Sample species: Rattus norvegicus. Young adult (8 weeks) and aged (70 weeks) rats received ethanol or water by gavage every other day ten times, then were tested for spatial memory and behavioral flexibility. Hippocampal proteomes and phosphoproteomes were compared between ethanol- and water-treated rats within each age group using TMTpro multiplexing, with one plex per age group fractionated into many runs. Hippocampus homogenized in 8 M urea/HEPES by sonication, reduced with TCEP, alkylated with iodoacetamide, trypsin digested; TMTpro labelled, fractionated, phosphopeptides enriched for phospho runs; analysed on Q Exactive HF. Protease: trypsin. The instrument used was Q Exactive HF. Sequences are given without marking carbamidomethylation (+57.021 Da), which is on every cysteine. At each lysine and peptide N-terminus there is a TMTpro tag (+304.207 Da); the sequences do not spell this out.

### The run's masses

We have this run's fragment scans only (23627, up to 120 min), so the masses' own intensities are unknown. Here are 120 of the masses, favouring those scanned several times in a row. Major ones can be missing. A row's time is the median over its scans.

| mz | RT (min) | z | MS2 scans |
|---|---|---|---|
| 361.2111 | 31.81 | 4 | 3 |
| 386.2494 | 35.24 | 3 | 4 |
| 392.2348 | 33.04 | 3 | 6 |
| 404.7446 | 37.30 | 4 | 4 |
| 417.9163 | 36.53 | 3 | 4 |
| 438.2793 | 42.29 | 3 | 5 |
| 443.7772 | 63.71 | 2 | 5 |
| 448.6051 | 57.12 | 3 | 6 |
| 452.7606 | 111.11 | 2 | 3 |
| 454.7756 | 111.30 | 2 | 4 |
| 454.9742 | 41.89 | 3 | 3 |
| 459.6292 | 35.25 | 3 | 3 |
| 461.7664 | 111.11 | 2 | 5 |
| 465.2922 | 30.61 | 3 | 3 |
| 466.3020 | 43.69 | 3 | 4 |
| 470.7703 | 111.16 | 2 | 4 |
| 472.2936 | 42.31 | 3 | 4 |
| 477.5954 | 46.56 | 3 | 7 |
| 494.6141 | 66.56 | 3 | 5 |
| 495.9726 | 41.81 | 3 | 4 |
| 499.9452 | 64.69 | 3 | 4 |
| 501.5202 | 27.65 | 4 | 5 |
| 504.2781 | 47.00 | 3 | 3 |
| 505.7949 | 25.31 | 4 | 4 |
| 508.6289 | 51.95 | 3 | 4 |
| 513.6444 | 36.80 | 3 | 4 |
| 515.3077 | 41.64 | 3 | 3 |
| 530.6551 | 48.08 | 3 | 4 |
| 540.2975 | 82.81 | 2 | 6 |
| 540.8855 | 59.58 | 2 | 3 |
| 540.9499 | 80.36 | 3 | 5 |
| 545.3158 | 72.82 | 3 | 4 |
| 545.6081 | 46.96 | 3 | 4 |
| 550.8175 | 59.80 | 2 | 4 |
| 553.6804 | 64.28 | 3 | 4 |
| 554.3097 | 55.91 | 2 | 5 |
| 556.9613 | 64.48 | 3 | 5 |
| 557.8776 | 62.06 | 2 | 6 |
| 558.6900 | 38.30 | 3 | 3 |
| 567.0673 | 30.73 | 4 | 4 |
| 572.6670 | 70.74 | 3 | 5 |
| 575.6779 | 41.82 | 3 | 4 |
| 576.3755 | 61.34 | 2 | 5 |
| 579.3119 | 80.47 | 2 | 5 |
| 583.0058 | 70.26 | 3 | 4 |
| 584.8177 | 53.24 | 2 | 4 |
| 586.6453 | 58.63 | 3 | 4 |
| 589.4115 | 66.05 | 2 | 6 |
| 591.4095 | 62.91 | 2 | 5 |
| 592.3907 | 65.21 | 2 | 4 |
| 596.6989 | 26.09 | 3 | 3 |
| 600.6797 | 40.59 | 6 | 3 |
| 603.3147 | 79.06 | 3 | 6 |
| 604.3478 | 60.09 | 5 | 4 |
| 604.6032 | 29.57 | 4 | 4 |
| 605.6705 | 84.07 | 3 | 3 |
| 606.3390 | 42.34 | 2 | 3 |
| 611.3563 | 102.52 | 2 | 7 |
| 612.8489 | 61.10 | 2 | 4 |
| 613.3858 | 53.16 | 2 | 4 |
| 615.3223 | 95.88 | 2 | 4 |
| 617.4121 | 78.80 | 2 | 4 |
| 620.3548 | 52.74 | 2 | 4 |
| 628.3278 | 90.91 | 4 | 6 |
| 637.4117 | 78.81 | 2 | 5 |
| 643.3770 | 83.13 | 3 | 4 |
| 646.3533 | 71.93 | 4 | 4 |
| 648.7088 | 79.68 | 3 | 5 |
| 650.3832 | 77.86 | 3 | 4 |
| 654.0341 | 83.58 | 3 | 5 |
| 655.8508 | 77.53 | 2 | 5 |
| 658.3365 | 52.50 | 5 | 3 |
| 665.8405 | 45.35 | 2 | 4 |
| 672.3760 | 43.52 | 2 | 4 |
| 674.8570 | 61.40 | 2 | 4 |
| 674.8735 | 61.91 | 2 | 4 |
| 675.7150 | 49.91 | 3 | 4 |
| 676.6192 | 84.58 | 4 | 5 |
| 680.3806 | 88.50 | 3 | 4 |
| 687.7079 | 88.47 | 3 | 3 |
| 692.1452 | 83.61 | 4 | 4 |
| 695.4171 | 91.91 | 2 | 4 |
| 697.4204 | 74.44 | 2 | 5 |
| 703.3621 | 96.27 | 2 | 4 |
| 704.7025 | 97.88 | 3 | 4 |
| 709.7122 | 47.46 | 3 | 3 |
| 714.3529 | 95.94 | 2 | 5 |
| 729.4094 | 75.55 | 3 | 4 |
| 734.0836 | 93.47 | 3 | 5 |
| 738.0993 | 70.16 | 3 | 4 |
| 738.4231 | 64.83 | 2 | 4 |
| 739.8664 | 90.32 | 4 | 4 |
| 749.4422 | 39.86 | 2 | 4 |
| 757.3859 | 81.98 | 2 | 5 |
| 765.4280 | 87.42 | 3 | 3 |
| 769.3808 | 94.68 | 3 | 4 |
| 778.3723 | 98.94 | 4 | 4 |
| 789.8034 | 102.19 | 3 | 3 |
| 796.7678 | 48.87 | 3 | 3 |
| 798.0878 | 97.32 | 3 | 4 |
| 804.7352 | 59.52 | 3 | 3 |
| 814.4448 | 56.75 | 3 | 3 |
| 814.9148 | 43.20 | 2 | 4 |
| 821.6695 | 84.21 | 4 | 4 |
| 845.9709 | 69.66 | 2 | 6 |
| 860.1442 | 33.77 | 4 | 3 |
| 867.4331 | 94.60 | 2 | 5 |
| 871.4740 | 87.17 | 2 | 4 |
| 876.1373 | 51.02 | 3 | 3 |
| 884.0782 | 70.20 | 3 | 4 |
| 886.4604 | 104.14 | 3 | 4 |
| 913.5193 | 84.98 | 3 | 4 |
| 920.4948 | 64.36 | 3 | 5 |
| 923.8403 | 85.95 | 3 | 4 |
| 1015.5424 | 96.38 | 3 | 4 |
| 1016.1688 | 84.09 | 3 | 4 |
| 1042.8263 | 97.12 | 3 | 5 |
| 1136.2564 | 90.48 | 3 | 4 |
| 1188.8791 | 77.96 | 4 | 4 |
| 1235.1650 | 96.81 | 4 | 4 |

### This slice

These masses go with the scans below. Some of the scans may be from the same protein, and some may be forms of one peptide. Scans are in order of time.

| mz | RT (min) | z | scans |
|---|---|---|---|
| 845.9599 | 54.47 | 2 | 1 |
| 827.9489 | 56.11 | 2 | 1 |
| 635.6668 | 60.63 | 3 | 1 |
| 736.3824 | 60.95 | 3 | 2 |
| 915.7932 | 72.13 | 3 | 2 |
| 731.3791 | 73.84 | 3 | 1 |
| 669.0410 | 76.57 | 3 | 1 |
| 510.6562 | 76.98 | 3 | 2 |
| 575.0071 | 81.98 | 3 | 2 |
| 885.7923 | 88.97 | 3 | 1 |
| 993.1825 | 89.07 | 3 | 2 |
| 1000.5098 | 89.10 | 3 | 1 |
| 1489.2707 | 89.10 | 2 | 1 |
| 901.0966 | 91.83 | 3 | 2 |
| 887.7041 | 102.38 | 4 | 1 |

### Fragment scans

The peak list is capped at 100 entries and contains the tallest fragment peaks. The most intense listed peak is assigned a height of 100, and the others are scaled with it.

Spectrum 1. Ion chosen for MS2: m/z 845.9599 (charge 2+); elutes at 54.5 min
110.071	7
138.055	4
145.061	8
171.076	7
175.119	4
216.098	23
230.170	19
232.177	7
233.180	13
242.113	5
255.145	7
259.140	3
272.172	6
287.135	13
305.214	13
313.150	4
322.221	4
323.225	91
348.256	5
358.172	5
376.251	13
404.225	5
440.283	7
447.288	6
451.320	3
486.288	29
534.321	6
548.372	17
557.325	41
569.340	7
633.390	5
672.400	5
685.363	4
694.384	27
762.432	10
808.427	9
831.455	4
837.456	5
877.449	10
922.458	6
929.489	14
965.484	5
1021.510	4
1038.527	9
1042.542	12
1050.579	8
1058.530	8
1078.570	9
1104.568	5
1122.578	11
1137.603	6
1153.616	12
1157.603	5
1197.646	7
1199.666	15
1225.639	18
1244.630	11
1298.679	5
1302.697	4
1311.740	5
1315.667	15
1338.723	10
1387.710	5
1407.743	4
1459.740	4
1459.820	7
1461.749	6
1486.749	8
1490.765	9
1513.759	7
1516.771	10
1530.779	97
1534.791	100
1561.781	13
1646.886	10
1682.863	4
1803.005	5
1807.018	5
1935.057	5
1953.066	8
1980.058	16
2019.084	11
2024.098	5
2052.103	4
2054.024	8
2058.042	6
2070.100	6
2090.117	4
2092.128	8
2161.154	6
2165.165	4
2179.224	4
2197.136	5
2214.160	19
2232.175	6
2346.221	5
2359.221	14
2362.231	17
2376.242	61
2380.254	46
Peptide matches:
* AASVECISPVTPR | 90%
Annotation: y_1 175.119, y_2-NH3 255.145, y_2 272.172, cleaved tag 305.214, a_1 348.256, b_1 376.251, b_2 447.288, b_3 534.321, y_5 569.340, b_4 633.390, b_5 762.432, b_6 922.458, y_8 929.489, y_9 1058.530, b_8-H2O 1104.568, b_8 1122.578, y_10 1157.603, y_11 1244.630, y_12 1315.667

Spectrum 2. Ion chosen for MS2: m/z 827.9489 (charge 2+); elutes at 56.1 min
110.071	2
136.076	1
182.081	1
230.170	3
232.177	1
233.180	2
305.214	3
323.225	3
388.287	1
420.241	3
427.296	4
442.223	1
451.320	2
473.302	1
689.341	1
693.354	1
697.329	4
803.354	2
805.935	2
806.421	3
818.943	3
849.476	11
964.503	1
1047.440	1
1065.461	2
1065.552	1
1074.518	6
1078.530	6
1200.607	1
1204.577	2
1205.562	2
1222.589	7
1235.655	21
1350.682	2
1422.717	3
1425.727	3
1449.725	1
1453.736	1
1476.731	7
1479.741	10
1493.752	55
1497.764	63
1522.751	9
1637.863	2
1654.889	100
Peptide matches: none found

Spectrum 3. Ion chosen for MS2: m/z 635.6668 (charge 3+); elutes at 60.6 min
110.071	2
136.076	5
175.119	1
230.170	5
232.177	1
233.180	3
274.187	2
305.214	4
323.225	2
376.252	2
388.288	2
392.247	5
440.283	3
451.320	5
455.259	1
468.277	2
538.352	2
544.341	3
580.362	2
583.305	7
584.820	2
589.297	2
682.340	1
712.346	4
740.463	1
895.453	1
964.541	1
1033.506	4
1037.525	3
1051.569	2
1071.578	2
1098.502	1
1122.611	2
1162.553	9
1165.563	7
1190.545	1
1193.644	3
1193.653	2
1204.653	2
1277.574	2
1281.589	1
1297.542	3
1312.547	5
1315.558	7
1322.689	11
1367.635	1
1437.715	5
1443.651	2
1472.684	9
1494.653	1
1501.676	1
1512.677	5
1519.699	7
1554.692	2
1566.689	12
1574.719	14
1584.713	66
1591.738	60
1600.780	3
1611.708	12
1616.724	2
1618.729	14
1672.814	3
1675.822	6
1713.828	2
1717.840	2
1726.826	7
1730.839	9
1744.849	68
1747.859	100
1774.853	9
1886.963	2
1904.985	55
Peptide matches: no peptide assigned

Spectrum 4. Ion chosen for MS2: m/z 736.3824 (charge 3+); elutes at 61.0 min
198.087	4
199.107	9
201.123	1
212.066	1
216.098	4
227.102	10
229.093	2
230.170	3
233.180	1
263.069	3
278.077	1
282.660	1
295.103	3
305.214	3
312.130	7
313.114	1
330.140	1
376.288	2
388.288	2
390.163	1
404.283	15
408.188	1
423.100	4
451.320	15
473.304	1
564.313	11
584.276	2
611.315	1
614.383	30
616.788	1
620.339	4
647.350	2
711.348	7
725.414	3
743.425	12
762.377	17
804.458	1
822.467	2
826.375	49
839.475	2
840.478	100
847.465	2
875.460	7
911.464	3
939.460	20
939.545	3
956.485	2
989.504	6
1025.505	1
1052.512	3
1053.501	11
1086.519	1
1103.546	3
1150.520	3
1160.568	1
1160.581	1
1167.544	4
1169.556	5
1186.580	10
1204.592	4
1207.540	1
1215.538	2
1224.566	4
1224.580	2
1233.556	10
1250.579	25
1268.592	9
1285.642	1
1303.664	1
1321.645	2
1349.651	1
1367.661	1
Peptide matches:
* VCM(+15.99)DLNNTVPEYK | 99%
Annotation: internal-NT-H2O 198.087, internal-PE-CO 199.107, internal-TV 201.123, internal-NT 216.098, internal-PE 227.102, internal-NN 229.093, internal-M(+15.99)D 263.069, cleaved tag 305.214, internal-NNT-H2O 312.130, internal-NNT 330.140, a_1 376.288, internal-PEY 390.163, b_1 404.283, internal-CM(+15.99)D 423.100, y_1 451.320, b_2 564.313, y_2 614.383, b_3-CH4SO 647.350, b_3 711.348, y_3-H2O 725.414, y_3 743.425, b_4-CH4SO 762.377, y_4-H2O 822.467, b_4 826.375, y_4 840.478, b_5-CH4SO 875.460, a_5 911.464, b_5 939.460, y_5 939.545, b_6-CH4SO 989.504, a_6 1025.505, b_6 1053.501, b_7-CH4SO 1103.546, b_7-NH3 1150.520, b_7 1167.544, b_8-CH4SO 1204.592, b_8-H2O 1250.579, b_8 1268.592, b_9-CH4SO 1303.664, b_9-H2O 1349.651, b_9 1367.661

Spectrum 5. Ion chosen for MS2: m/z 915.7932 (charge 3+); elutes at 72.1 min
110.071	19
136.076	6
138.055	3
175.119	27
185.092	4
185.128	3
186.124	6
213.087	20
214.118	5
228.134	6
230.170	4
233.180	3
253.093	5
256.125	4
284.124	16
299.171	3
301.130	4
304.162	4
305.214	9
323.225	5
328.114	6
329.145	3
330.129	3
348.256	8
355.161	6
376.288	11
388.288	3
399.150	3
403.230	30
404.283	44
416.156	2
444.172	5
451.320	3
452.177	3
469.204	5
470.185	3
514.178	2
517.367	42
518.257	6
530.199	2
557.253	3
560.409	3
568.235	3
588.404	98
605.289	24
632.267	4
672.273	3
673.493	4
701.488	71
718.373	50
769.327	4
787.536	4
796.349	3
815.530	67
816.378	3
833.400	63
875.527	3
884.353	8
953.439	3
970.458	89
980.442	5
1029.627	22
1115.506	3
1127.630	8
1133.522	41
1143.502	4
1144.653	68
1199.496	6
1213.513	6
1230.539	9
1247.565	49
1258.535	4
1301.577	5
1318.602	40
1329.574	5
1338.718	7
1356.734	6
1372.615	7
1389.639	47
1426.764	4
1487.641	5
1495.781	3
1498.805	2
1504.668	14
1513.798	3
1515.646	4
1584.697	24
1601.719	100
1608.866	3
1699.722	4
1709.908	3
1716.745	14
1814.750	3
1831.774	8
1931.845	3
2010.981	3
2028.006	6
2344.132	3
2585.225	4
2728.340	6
Peptide matches:
* VIAINVDDPDAANYHDISDVER | 99%
Annotation: immonium H 110.071, immonium Y 136.076, y_1 175.119, internal-DP-CO 185.092, internal-IA 185.128, internal-NV-CO 186.124, internal-DP 213.087, internal-NV 214.118, internal-IN 228.134, internal-HD 253.093, internal-PDA 284.124, internal-AIN 299.171, internal-YH 301.130, y_2 304.162, cleaved tag 305.214, internal-DDP 328.114, internal-NVD 329.145, internal-VDD 330.129, internal-PDAA 355.161, a_1 376.288, internal-DPDA 399.150, y_3 403.230, b_1 404.283, internal-YHD 416.156, internal-NVDD 444.172, internal-PDAAN 469.204, b_2 517.367, y_4 518.257, internal-NYHD 530.199, a_3 560.409, b_3 588.404, y_5 605.289, internal-PDAANY 632.267, a_4 673.493, b_4 701.488, y_6 718.373, a_5 787.536, b_5 815.530, y_7-NH3 816.378, y_7 833.400, y_8-NH3 953.439, y_8 970.458, b_7 1029.627, y_9-H2O 1115.506, b_8-NH3 1127.630, y_9 1133.522, b_8 1144.653, y_10-NH3 1230.539, y_10 1247.565, y_11-NH3 1301.577, y_11 1318.602, b_10-H2O 1338.718, b_10 1356.734, y_12-NH3 1372.615, y_12 1389.639, y_13-NH3 1487.641, b_12 1498.805, y_13 1504.668, y_14-NH3 1584.697, y_14 1601.719, y_15-NH3 1699.722, y_15 1716.745, y_16-NH3 1814.750, y_16 1831.774, b_16-NH3 2010.981, b_16 2028.006

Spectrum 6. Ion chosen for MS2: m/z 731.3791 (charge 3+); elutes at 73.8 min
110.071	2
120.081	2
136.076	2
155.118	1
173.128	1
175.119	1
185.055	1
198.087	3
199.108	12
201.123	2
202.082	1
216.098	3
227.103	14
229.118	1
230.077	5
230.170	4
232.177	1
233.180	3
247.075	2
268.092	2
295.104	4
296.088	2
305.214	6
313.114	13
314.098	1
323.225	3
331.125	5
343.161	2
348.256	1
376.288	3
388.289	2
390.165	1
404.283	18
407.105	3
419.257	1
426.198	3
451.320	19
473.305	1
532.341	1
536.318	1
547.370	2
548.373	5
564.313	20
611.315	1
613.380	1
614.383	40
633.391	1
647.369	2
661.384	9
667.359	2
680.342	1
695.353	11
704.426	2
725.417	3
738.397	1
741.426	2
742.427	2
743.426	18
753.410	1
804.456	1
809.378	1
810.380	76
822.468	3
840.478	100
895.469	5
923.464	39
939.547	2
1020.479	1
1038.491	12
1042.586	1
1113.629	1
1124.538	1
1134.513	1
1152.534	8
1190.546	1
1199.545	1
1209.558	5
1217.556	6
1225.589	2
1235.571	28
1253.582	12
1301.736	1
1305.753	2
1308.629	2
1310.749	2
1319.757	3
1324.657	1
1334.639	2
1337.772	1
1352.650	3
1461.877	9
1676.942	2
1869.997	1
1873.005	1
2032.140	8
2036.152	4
Compared with scan 4, this peptide measures about 15.01 Da lighter. The peaks in common include that scan's b_1, b_2, y_1, y_2, y_3, y_4 and y_5. Moved by the same mass: scan 4's b_6 to 1038.491, b_7 to 1152.534, b_8 to 1253.582, b_9 to 1352.650.
Peptide matches:
* VCMDLN(+0.98)NTVPEYK | 95%
Annotation: immonium Y 136.076, internal-TV-CO 173.128, internal-NT-H2O 198.087, internal-PE-CO 199.108, internal-TV 201.123, internal-N(+0.98)N-CO 202.082, internal-NT 216.098, internal-PE 227.103, internal-DL 229.118, internal-N(+0.98)N 230.077, internal-MD 247.075, cleaved tag 305.214, internal-N(+0.98)NT-H2O 313.114, internal-N(+0.98)NT 331.125, internal-LN(+0.98)N 343.161, a_1 376.288, internal-PEY 390.165, b_1 404.283, internal-CMD 407.105, y_1 451.320, a_2 536.318, b_2 564.313, y_2 614.383, a_3 667.359, b_3 695.353, y_3-H2O 725.417, y_3 743.426, b_4 810.380, y_4-H2O 822.468, y_4 840.478, a_5 895.469, b_5 923.464, y_5 939.547, b_6-H2O 1020.479, b_6 1038.491, a_7 1124.538, b_7-H2O 1134.513, b_7 1152.534, a_8 1225.589, b_8-H2O 1235.571, b_8 1253.582, a_9 1324.657, b_9-H2O 1334.639, b_9 1352.650

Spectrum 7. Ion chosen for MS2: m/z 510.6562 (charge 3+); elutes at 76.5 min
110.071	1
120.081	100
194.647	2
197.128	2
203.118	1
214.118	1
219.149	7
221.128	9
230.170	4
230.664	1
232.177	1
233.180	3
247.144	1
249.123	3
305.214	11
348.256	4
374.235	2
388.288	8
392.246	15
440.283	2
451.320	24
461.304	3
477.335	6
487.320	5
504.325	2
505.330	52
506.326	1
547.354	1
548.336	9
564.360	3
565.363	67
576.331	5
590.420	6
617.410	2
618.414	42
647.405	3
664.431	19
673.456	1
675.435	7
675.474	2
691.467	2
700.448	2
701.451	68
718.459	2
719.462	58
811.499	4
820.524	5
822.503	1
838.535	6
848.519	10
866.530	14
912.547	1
Peptide matches:
* SLITFVNK | 99%
Annotation: immonium F 120.081, internal-VN 214.118, internal-FV-CO 219.149, internal-TF-CO 221.128, internal-FV 247.144, internal-TF 249.123, cleaved tag 305.214, b_1 392.246, y_1 451.320, a_2 477.335, b_2-H2O 487.320, b_2 505.330, y_2-H2O 547.354, y_2-NH3 548.336, y_2 565.363, a_3 590.420, b_3 618.414, y_3-NH3 647.405, y_3 664.431, a_4 691.467, b_4-H2O 701.451, b_4 719.462, y_4 811.499, a_5 838.535, b_5-H2O 848.519, b_5 866.530, y_5 912.547

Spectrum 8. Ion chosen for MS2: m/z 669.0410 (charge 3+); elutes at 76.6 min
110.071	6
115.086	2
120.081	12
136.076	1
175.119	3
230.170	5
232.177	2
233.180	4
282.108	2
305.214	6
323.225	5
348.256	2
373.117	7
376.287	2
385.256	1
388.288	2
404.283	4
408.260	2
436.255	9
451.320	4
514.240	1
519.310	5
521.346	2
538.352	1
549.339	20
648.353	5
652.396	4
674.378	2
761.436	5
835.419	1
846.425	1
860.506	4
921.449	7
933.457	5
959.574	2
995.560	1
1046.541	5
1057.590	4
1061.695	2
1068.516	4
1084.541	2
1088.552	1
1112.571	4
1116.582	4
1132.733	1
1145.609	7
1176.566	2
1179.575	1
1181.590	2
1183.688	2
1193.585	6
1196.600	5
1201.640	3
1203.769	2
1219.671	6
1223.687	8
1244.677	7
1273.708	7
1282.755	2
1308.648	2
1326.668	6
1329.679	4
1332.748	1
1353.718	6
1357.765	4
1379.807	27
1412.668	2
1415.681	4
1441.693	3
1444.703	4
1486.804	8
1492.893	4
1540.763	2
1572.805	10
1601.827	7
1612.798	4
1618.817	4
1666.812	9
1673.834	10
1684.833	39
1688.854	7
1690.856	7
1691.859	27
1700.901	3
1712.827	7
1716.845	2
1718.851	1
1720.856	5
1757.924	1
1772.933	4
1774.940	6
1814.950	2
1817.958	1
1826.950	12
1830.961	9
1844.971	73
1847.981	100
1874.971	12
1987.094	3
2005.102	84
Peptide matches:
* VDEIVVLSGDNSK + a sodium ion in place of a proton (+21.982 Da) (site open) | 40%
Annotation: cleaved tag 305.214, a_1 376.287, b_1 404.283, y_1 451.320, b_2 519.310, y_2 538.352, b_3 648.353, y_3 652.396, b_4 761.436, y_5 846.425, b_5 860.506, y_6 933.457, b_6 959.574, y_7 1046.541, y_8 1145.609, y_9 1244.677, b_10 1353.718, y_10 1357.765, y_11 1486.804, y_12 1601.827, precursor 2005.102

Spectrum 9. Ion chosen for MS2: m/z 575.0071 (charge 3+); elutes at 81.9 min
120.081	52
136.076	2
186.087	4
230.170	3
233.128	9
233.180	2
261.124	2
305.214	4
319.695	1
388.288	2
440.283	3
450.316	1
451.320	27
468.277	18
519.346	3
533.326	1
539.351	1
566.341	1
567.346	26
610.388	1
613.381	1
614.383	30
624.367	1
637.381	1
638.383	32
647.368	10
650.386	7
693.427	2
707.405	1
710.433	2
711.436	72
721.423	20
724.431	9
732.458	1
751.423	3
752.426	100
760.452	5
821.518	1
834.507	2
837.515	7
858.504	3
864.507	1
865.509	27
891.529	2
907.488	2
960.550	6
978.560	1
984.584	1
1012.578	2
Peptide matches:
* YVANLFPYK | 99%
Annotation: immonium F 120.081, immonium Y 136.076, internal-AN 186.087, internal-PY-CO 233.128, internal-PY 261.124, cleaved tag 305.214, a_1 440.283, y_1 451.320, b_1 468.277, a_2 539.351, b_2 567.346, a_3 610.388, y_2 614.383, b_3 638.383, y_3-H2O 693.427, y_3 711.436, a_4 724.431, b_4 752.426, a_5 837.515, y_4 858.504, b_5 865.509, a_6 984.584, b_6 1012.578

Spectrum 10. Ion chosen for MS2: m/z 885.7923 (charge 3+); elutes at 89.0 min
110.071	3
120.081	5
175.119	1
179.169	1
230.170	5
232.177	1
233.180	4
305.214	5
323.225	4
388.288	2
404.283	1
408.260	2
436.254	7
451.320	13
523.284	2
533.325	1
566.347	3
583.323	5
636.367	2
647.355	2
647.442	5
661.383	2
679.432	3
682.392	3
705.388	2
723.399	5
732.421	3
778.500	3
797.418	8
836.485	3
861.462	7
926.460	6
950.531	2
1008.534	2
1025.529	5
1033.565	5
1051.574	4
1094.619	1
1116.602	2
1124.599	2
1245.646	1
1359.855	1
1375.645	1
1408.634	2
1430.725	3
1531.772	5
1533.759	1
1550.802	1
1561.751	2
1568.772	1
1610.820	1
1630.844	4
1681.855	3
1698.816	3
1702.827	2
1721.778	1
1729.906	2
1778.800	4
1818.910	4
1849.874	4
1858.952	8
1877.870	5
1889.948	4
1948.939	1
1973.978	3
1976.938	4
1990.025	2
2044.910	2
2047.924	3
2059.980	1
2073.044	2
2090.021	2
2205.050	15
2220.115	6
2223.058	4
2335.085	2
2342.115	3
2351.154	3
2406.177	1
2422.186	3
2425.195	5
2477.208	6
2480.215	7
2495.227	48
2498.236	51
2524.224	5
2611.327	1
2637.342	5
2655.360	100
Peptide matches:
* MFVDEVVTGQECGVVLDK and a sodium ion in place of a proton (+21.982 Da), position not fixed by the fragments | 90%
Annotation: immonium F 120.081, cleaved tag 305.214, a_1 408.260, b_1 436.254, y_1 451.320, y_2 566.347, b_2 583.323, y_3 679.432, b_3 682.392, y_4 778.500, b_4 797.418, b_5 926.460, b_6 1025.529, y_7 1094.619, b_7 1124.599, y_8 1245.646, y_10 1430.725, y_11 1531.772, a_11 1533.759, b_11 1561.751, y_12 1630.844, b_12 1721.778, y_13 1729.906, b_13 1778.800, a_14 1849.874, y_14 1858.952, b_14 1877.870, a_15 1948.939, y_15 1973.978, b_15 1976.938, y_16 2073.044, b_16 2090.021, b_17 2205.050, y_17 2220.115, precursor 2655.360

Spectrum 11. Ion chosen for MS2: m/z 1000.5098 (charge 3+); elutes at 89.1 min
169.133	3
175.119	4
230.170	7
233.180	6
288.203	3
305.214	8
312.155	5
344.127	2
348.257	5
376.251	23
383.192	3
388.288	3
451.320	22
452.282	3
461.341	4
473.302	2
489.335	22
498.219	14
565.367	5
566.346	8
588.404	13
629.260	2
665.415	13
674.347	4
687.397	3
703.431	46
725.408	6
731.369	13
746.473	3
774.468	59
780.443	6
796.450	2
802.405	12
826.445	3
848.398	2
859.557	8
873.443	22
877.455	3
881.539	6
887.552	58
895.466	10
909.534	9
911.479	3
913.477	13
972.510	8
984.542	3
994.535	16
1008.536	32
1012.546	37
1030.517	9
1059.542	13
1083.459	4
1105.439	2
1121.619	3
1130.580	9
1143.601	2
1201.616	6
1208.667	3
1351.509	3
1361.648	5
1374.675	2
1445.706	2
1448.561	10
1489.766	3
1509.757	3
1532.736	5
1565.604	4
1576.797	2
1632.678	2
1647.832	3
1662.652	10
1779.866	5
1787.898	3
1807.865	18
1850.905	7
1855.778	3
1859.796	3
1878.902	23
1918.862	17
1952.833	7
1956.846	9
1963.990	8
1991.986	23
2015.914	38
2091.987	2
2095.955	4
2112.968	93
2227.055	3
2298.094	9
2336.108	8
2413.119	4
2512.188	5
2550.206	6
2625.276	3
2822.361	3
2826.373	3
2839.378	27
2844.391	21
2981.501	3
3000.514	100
Peptide matches:
* AIVDALPPPCESACALPMDVDK + a sodium ion in place of a proton (+21.982 Da) (site open) | 90%
Annotation: cleaved tag 305.214, internal-PMD 344.127, a_1 348.257, b_1 376.251, y_1 451.320, a_2 461.341, b_2 489.335, y_2 566.346, b_3 588.404, y_3 665.415, b_4 703.431, a_5 746.473, b_5 774.468, y_4 780.443, a_6 859.557, b_6 887.552, y_5 911.479, y_6 1008.536, y_7 1121.619, b_11 1489.766, b_12 1576.797, b_13 1647.832, a_14 1779.866, b_14 1807.865, a_15 1850.905, b_15 1878.902, y_14 1918.862, a_16 1963.990, b_16 1991.986, y_15 2015.914, y_16-NH3 2095.955, y_16 2112.968

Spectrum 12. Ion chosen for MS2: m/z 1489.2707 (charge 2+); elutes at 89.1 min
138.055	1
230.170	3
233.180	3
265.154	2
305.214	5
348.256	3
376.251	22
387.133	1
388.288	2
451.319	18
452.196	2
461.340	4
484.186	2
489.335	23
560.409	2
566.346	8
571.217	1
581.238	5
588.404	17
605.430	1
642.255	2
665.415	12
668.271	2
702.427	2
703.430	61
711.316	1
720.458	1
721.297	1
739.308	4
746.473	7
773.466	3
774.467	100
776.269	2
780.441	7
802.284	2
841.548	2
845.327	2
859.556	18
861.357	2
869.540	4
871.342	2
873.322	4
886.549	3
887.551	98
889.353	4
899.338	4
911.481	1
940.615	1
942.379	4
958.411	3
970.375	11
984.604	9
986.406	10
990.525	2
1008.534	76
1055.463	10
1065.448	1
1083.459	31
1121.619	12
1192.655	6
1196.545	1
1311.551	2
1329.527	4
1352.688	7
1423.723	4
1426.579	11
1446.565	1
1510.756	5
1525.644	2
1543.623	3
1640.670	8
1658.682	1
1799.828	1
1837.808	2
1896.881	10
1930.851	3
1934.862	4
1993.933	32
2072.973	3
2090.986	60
Relative to scan 11, this peptide measures about 21.98 Da lighter. Recurring here: that scan's b_6, y_1, y_2, y_3, y_4, y_5, y_6 and y_7. Shifted by that mass: that scan's y_14 to 1896.881, y_15 to 1993.933, y_16 to 2090.986.
Peptide matches:
* AIVDALPPPCESACALPMDVDK | 99%
Annotation: cleaved tag 305.214, a_1 348.256, b_1 376.251, internal-PCE 387.133, y_1 451.319, internal-PPPC 452.196, a_2 461.340, internal-PPCE 484.186, b_2 489.335, a_3 560.409, y_2 566.346, internal-PPCES 571.217, internal-PPPCE 581.238, b_3 588.404, internal-PPCESA 642.255, y_3 665.415, internal-PPPCES 668.271, b_4 703.430, a_5 746.473, b_5 774.467, y_4 780.441, a_6 859.556, b_6-H2O 869.540, b_6 887.551, y_5 911.481, b_7 984.604, y_6-H2O 990.525, y_6 1008.534, y_7 1121.619, y_8 1192.655, y_9 1352.688, y_10 1423.723, y_11 1510.756, y_13 1799.828, y_14 1896.881, y_15 1993.933, y_16-H2O 2072.973, y_16 2090.986

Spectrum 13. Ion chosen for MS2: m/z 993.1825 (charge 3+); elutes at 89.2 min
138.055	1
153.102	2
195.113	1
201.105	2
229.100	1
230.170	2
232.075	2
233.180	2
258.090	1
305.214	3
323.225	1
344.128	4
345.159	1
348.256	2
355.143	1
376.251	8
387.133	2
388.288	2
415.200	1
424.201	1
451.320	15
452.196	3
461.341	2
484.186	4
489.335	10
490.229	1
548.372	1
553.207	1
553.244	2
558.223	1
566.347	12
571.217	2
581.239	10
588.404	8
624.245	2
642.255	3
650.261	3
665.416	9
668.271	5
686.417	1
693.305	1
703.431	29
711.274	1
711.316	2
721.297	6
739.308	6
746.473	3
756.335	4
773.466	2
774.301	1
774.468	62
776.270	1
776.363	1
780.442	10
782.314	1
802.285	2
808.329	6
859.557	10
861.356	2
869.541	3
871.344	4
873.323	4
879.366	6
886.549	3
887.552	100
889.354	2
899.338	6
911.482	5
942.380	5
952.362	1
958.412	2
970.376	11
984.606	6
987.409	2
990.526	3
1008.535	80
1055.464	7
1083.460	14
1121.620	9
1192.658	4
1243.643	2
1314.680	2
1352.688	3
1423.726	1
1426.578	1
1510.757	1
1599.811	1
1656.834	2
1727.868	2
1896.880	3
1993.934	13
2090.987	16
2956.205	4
Same neutral mass as scan 12, in a different charge state and at about the same time. Recurring here: that scan's y_7, y_8, y_9, y_10, y_11, y_14, y_15 and y_16.
Peptide matches:
* AIVDALPPPCESACALPMDVDK | 99%
Annotation: internal-PP 195.113, internal-PM-CO 201.105, internal-PM 229.100, internal-AC 232.075, internal-PC 258.090, cleaved tag 305.214, internal-PMD 344.128, internal-CAL 345.159, a_1 348.256, internal-PPC 355.143, b_1 376.251, internal-PCE 387.133, y_1 451.320, internal-PPPC 452.196, a_2 461.341, internal-PPCE 484.186, b_2 489.335, internal-PMDVD 558.223, y_2 566.347, internal-PPCES 571.217, internal-PPPCE 581.239, b_3 588.404, internal-PPCESA 642.255, y_3 665.416, internal-PPPCES 668.271, b_4 703.431, a_5 746.473, b_5 774.468, y_4 780.442, a_6 859.557, b_6-H2O 869.541, b_6 887.552, y_5 911.482, b_7 984.606, y_6-H2O 990.526, y_6 1008.535, y_7 1121.620, y_8 1192.658, y_9 1352.688, y_10 1423.726, y_11 1510.757, y_14 1896.880, y_15 1993.934, y_16 2090.987

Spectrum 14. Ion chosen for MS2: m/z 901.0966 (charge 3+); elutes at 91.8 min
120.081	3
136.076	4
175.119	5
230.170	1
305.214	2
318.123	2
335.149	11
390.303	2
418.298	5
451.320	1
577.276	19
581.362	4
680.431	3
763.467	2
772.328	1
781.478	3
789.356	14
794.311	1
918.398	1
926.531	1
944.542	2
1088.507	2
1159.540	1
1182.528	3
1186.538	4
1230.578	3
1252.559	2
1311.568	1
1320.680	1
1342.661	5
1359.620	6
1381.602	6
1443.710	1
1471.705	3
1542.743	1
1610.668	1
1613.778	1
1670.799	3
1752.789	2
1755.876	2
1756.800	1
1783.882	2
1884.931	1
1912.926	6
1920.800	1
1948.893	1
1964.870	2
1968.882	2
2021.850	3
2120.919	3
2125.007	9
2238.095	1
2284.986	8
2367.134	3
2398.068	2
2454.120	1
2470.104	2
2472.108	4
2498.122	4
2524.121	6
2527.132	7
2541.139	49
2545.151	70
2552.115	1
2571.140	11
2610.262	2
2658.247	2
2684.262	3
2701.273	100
Peptide matches:
* LYVTYFGGDEAAGLEPDLECR plus a sodium ion in place of a proton (+21.982 Da), site not determined | 90%
Annotation: immonium F 120.081, immonium Y 136.076, y_1 175.119, cleaved tag 305.214, y_2-NH3 318.123, y_2 335.149, a_1 390.303, b_1 418.298, y_4 577.276, b_2 581.362, b_3 680.431, b_4-H2O 763.467, y_6-NH3 772.328, b_4 781.478, y_6 789.356, y_7 918.398, b_5-H2O 926.531, b_5 944.542, y_9 1088.507, y_10 1159.540, y_11 1230.578, b_9 1342.661, y_12 1359.620, a_10 1443.710, b_10 1471.705, b_11 1542.743, y_15 1610.668, b_12 1613.778, b_13 1670.799, b_14 1783.882, a_15 1884.931, b_15 1912.926, y_17 1920.800, y_18 2021.850, y_19 2120.919, b_17 2125.007, b_18 2238.095, b_19 2367.134, precursor 2701.273

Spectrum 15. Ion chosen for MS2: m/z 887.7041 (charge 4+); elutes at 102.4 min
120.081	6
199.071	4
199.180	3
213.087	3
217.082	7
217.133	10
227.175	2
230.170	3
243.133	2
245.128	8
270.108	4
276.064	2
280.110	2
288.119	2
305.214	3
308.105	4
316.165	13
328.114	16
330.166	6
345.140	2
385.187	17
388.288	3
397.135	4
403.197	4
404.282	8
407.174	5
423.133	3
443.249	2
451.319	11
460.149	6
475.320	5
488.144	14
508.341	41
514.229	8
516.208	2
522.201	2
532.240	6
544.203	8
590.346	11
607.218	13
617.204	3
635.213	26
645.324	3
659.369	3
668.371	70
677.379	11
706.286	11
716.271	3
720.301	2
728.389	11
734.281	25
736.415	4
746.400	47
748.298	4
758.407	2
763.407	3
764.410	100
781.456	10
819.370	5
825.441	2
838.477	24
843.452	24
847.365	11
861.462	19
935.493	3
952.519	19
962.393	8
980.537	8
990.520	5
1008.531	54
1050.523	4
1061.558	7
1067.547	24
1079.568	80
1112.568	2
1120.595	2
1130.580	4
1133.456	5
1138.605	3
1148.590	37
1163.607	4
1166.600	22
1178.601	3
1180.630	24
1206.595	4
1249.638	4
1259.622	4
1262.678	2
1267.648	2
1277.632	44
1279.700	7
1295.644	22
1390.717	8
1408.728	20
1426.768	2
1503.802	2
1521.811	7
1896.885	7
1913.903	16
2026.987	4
Peptide matches:
* VADSSPFASELLIPDDCFVLDNGLCGK | 99%
Annotation: immonium F 120.081, internal-SE-H2O 199.071, internal-LL-CO 199.180, internal-PD 213.087, internal-SE 217.082, internal-PF-CO 217.133, internal-LL 227.175, internal-EL 243.133, internal-PF 245.128, internal-ASE-H2O 270.108, internal-DC 276.064, internal-CF-CO 280.110, internal-ASE 288.119, cleaved tag 305.214, internal-CF 308.105, internal-PFA 316.165, internal-PDD 328.114, internal-SEL 330.166, internal-SPFA 403.197, b_1 404.282, internal-CFV 407.174, internal-DCF 423.133, internal-SELL 443.249, y_1 451.319, b_2 475.320, internal-PDDC 488.144, y_2 508.341, internal-DCFV 522.201, internal-PFASE 532.240, b_3 590.346, internal-PDDCF 635.213, internal-PFASEL 645.324, b_4-H2O 659.369, y_3 668.371, b_4 677.379, internal-PDDCFV 734.281, a_5 736.415, b_5-H2O 746.400, b_5 764.410, y_4 781.456, y_5 838.477, b_6-H2O 843.452, b_6 861.462, y_6-NH3 935.493, y_6 952.519, a_7 980.537, b_7-H2O 990.520, b_7 1008.531, y_7-NH3 1050.523, b_8-H2O 1061.558, y_7 1067.547, b_8 1079.568, a_9 1138.605, b_9-H2O 1148.590, y_8-NH3 1163.607, b_9 1166.600, y_8 1180.630, y_9-NH3 1262.678, a_10 1267.648, b_10-H2O 1277.632, y_9 1279.700, b_10 1295.644, b_11-H2O 1390.717, b_11 1408.728, y_10 1426.768, b_12-H2O 1503.802, b_12 1521.811, y_14-NH3 1896.885, y_14 1913.903, y_15 2026.987

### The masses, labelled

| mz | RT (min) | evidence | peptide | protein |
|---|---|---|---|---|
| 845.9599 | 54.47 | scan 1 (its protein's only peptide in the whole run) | AASVECISPVTPR | Shc3 (rests on one peptide) |
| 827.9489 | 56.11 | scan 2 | no label | - |
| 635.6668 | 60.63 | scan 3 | no label | - |
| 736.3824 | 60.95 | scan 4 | VCM(+15.99)DLNNTVPEYK | Gda |
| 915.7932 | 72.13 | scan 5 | VIAINVDDPDAANYHDISDVER | Ppa1 |
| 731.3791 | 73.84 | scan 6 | VCMDLN(+0.98)NTVPEYK | Gda |
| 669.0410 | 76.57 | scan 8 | VDEIVVLSGDNSK with a sodium ion in place of a proton (+21.982 Da) (unlocalised) (only a guess) | Flot2, if the peptide is right |
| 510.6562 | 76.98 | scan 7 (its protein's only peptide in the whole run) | SLITFVNK | Parvb (rests on one peptide) |
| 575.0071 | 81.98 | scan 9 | YVANLFPYK | Ppa1 |
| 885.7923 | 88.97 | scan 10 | MFVDEVVTGQECGVVLDK and a sodium ion in place of a proton (+21.982 Da), position not fixed by the fragments | Aars1 |
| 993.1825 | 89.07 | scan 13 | AIVDALPPPCESACALPMDVDK | Ppa1 |
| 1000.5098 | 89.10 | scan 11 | AIVDALPPPCESACALPMDVDK, carrying a sodium ion in place of a proton (+21.982 Da) at an undetermined site | Ppa1 |
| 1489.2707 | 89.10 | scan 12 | AIVDALPPPCESACALPMDVDK | Ppa1 |
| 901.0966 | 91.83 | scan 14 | LYVTYFGGDEAAGLEPDLECR and a sodium ion in place of a proton (+21.982 Da), position not fixed by the fragments | Aars1 |
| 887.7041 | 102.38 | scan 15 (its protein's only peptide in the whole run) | VADSSPFASELLIPDDCFVLDNGLCGK | Capg (rests on one peptide) |

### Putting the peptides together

- Scans 5, 9, 11, 12 and 13: 3 peptides of inorganic diphosphatase (Ppa1, Q499R7). These scans cover residues 122-130, 198-219 and 303-324 of its 331 residues.
- Scans 10 and 14: 2 peptides of Alanine--tRNA ligase, cytoplasmic (Aars1, P50475). These scans cover residues 133-153 and 514-531 of its 968 residues.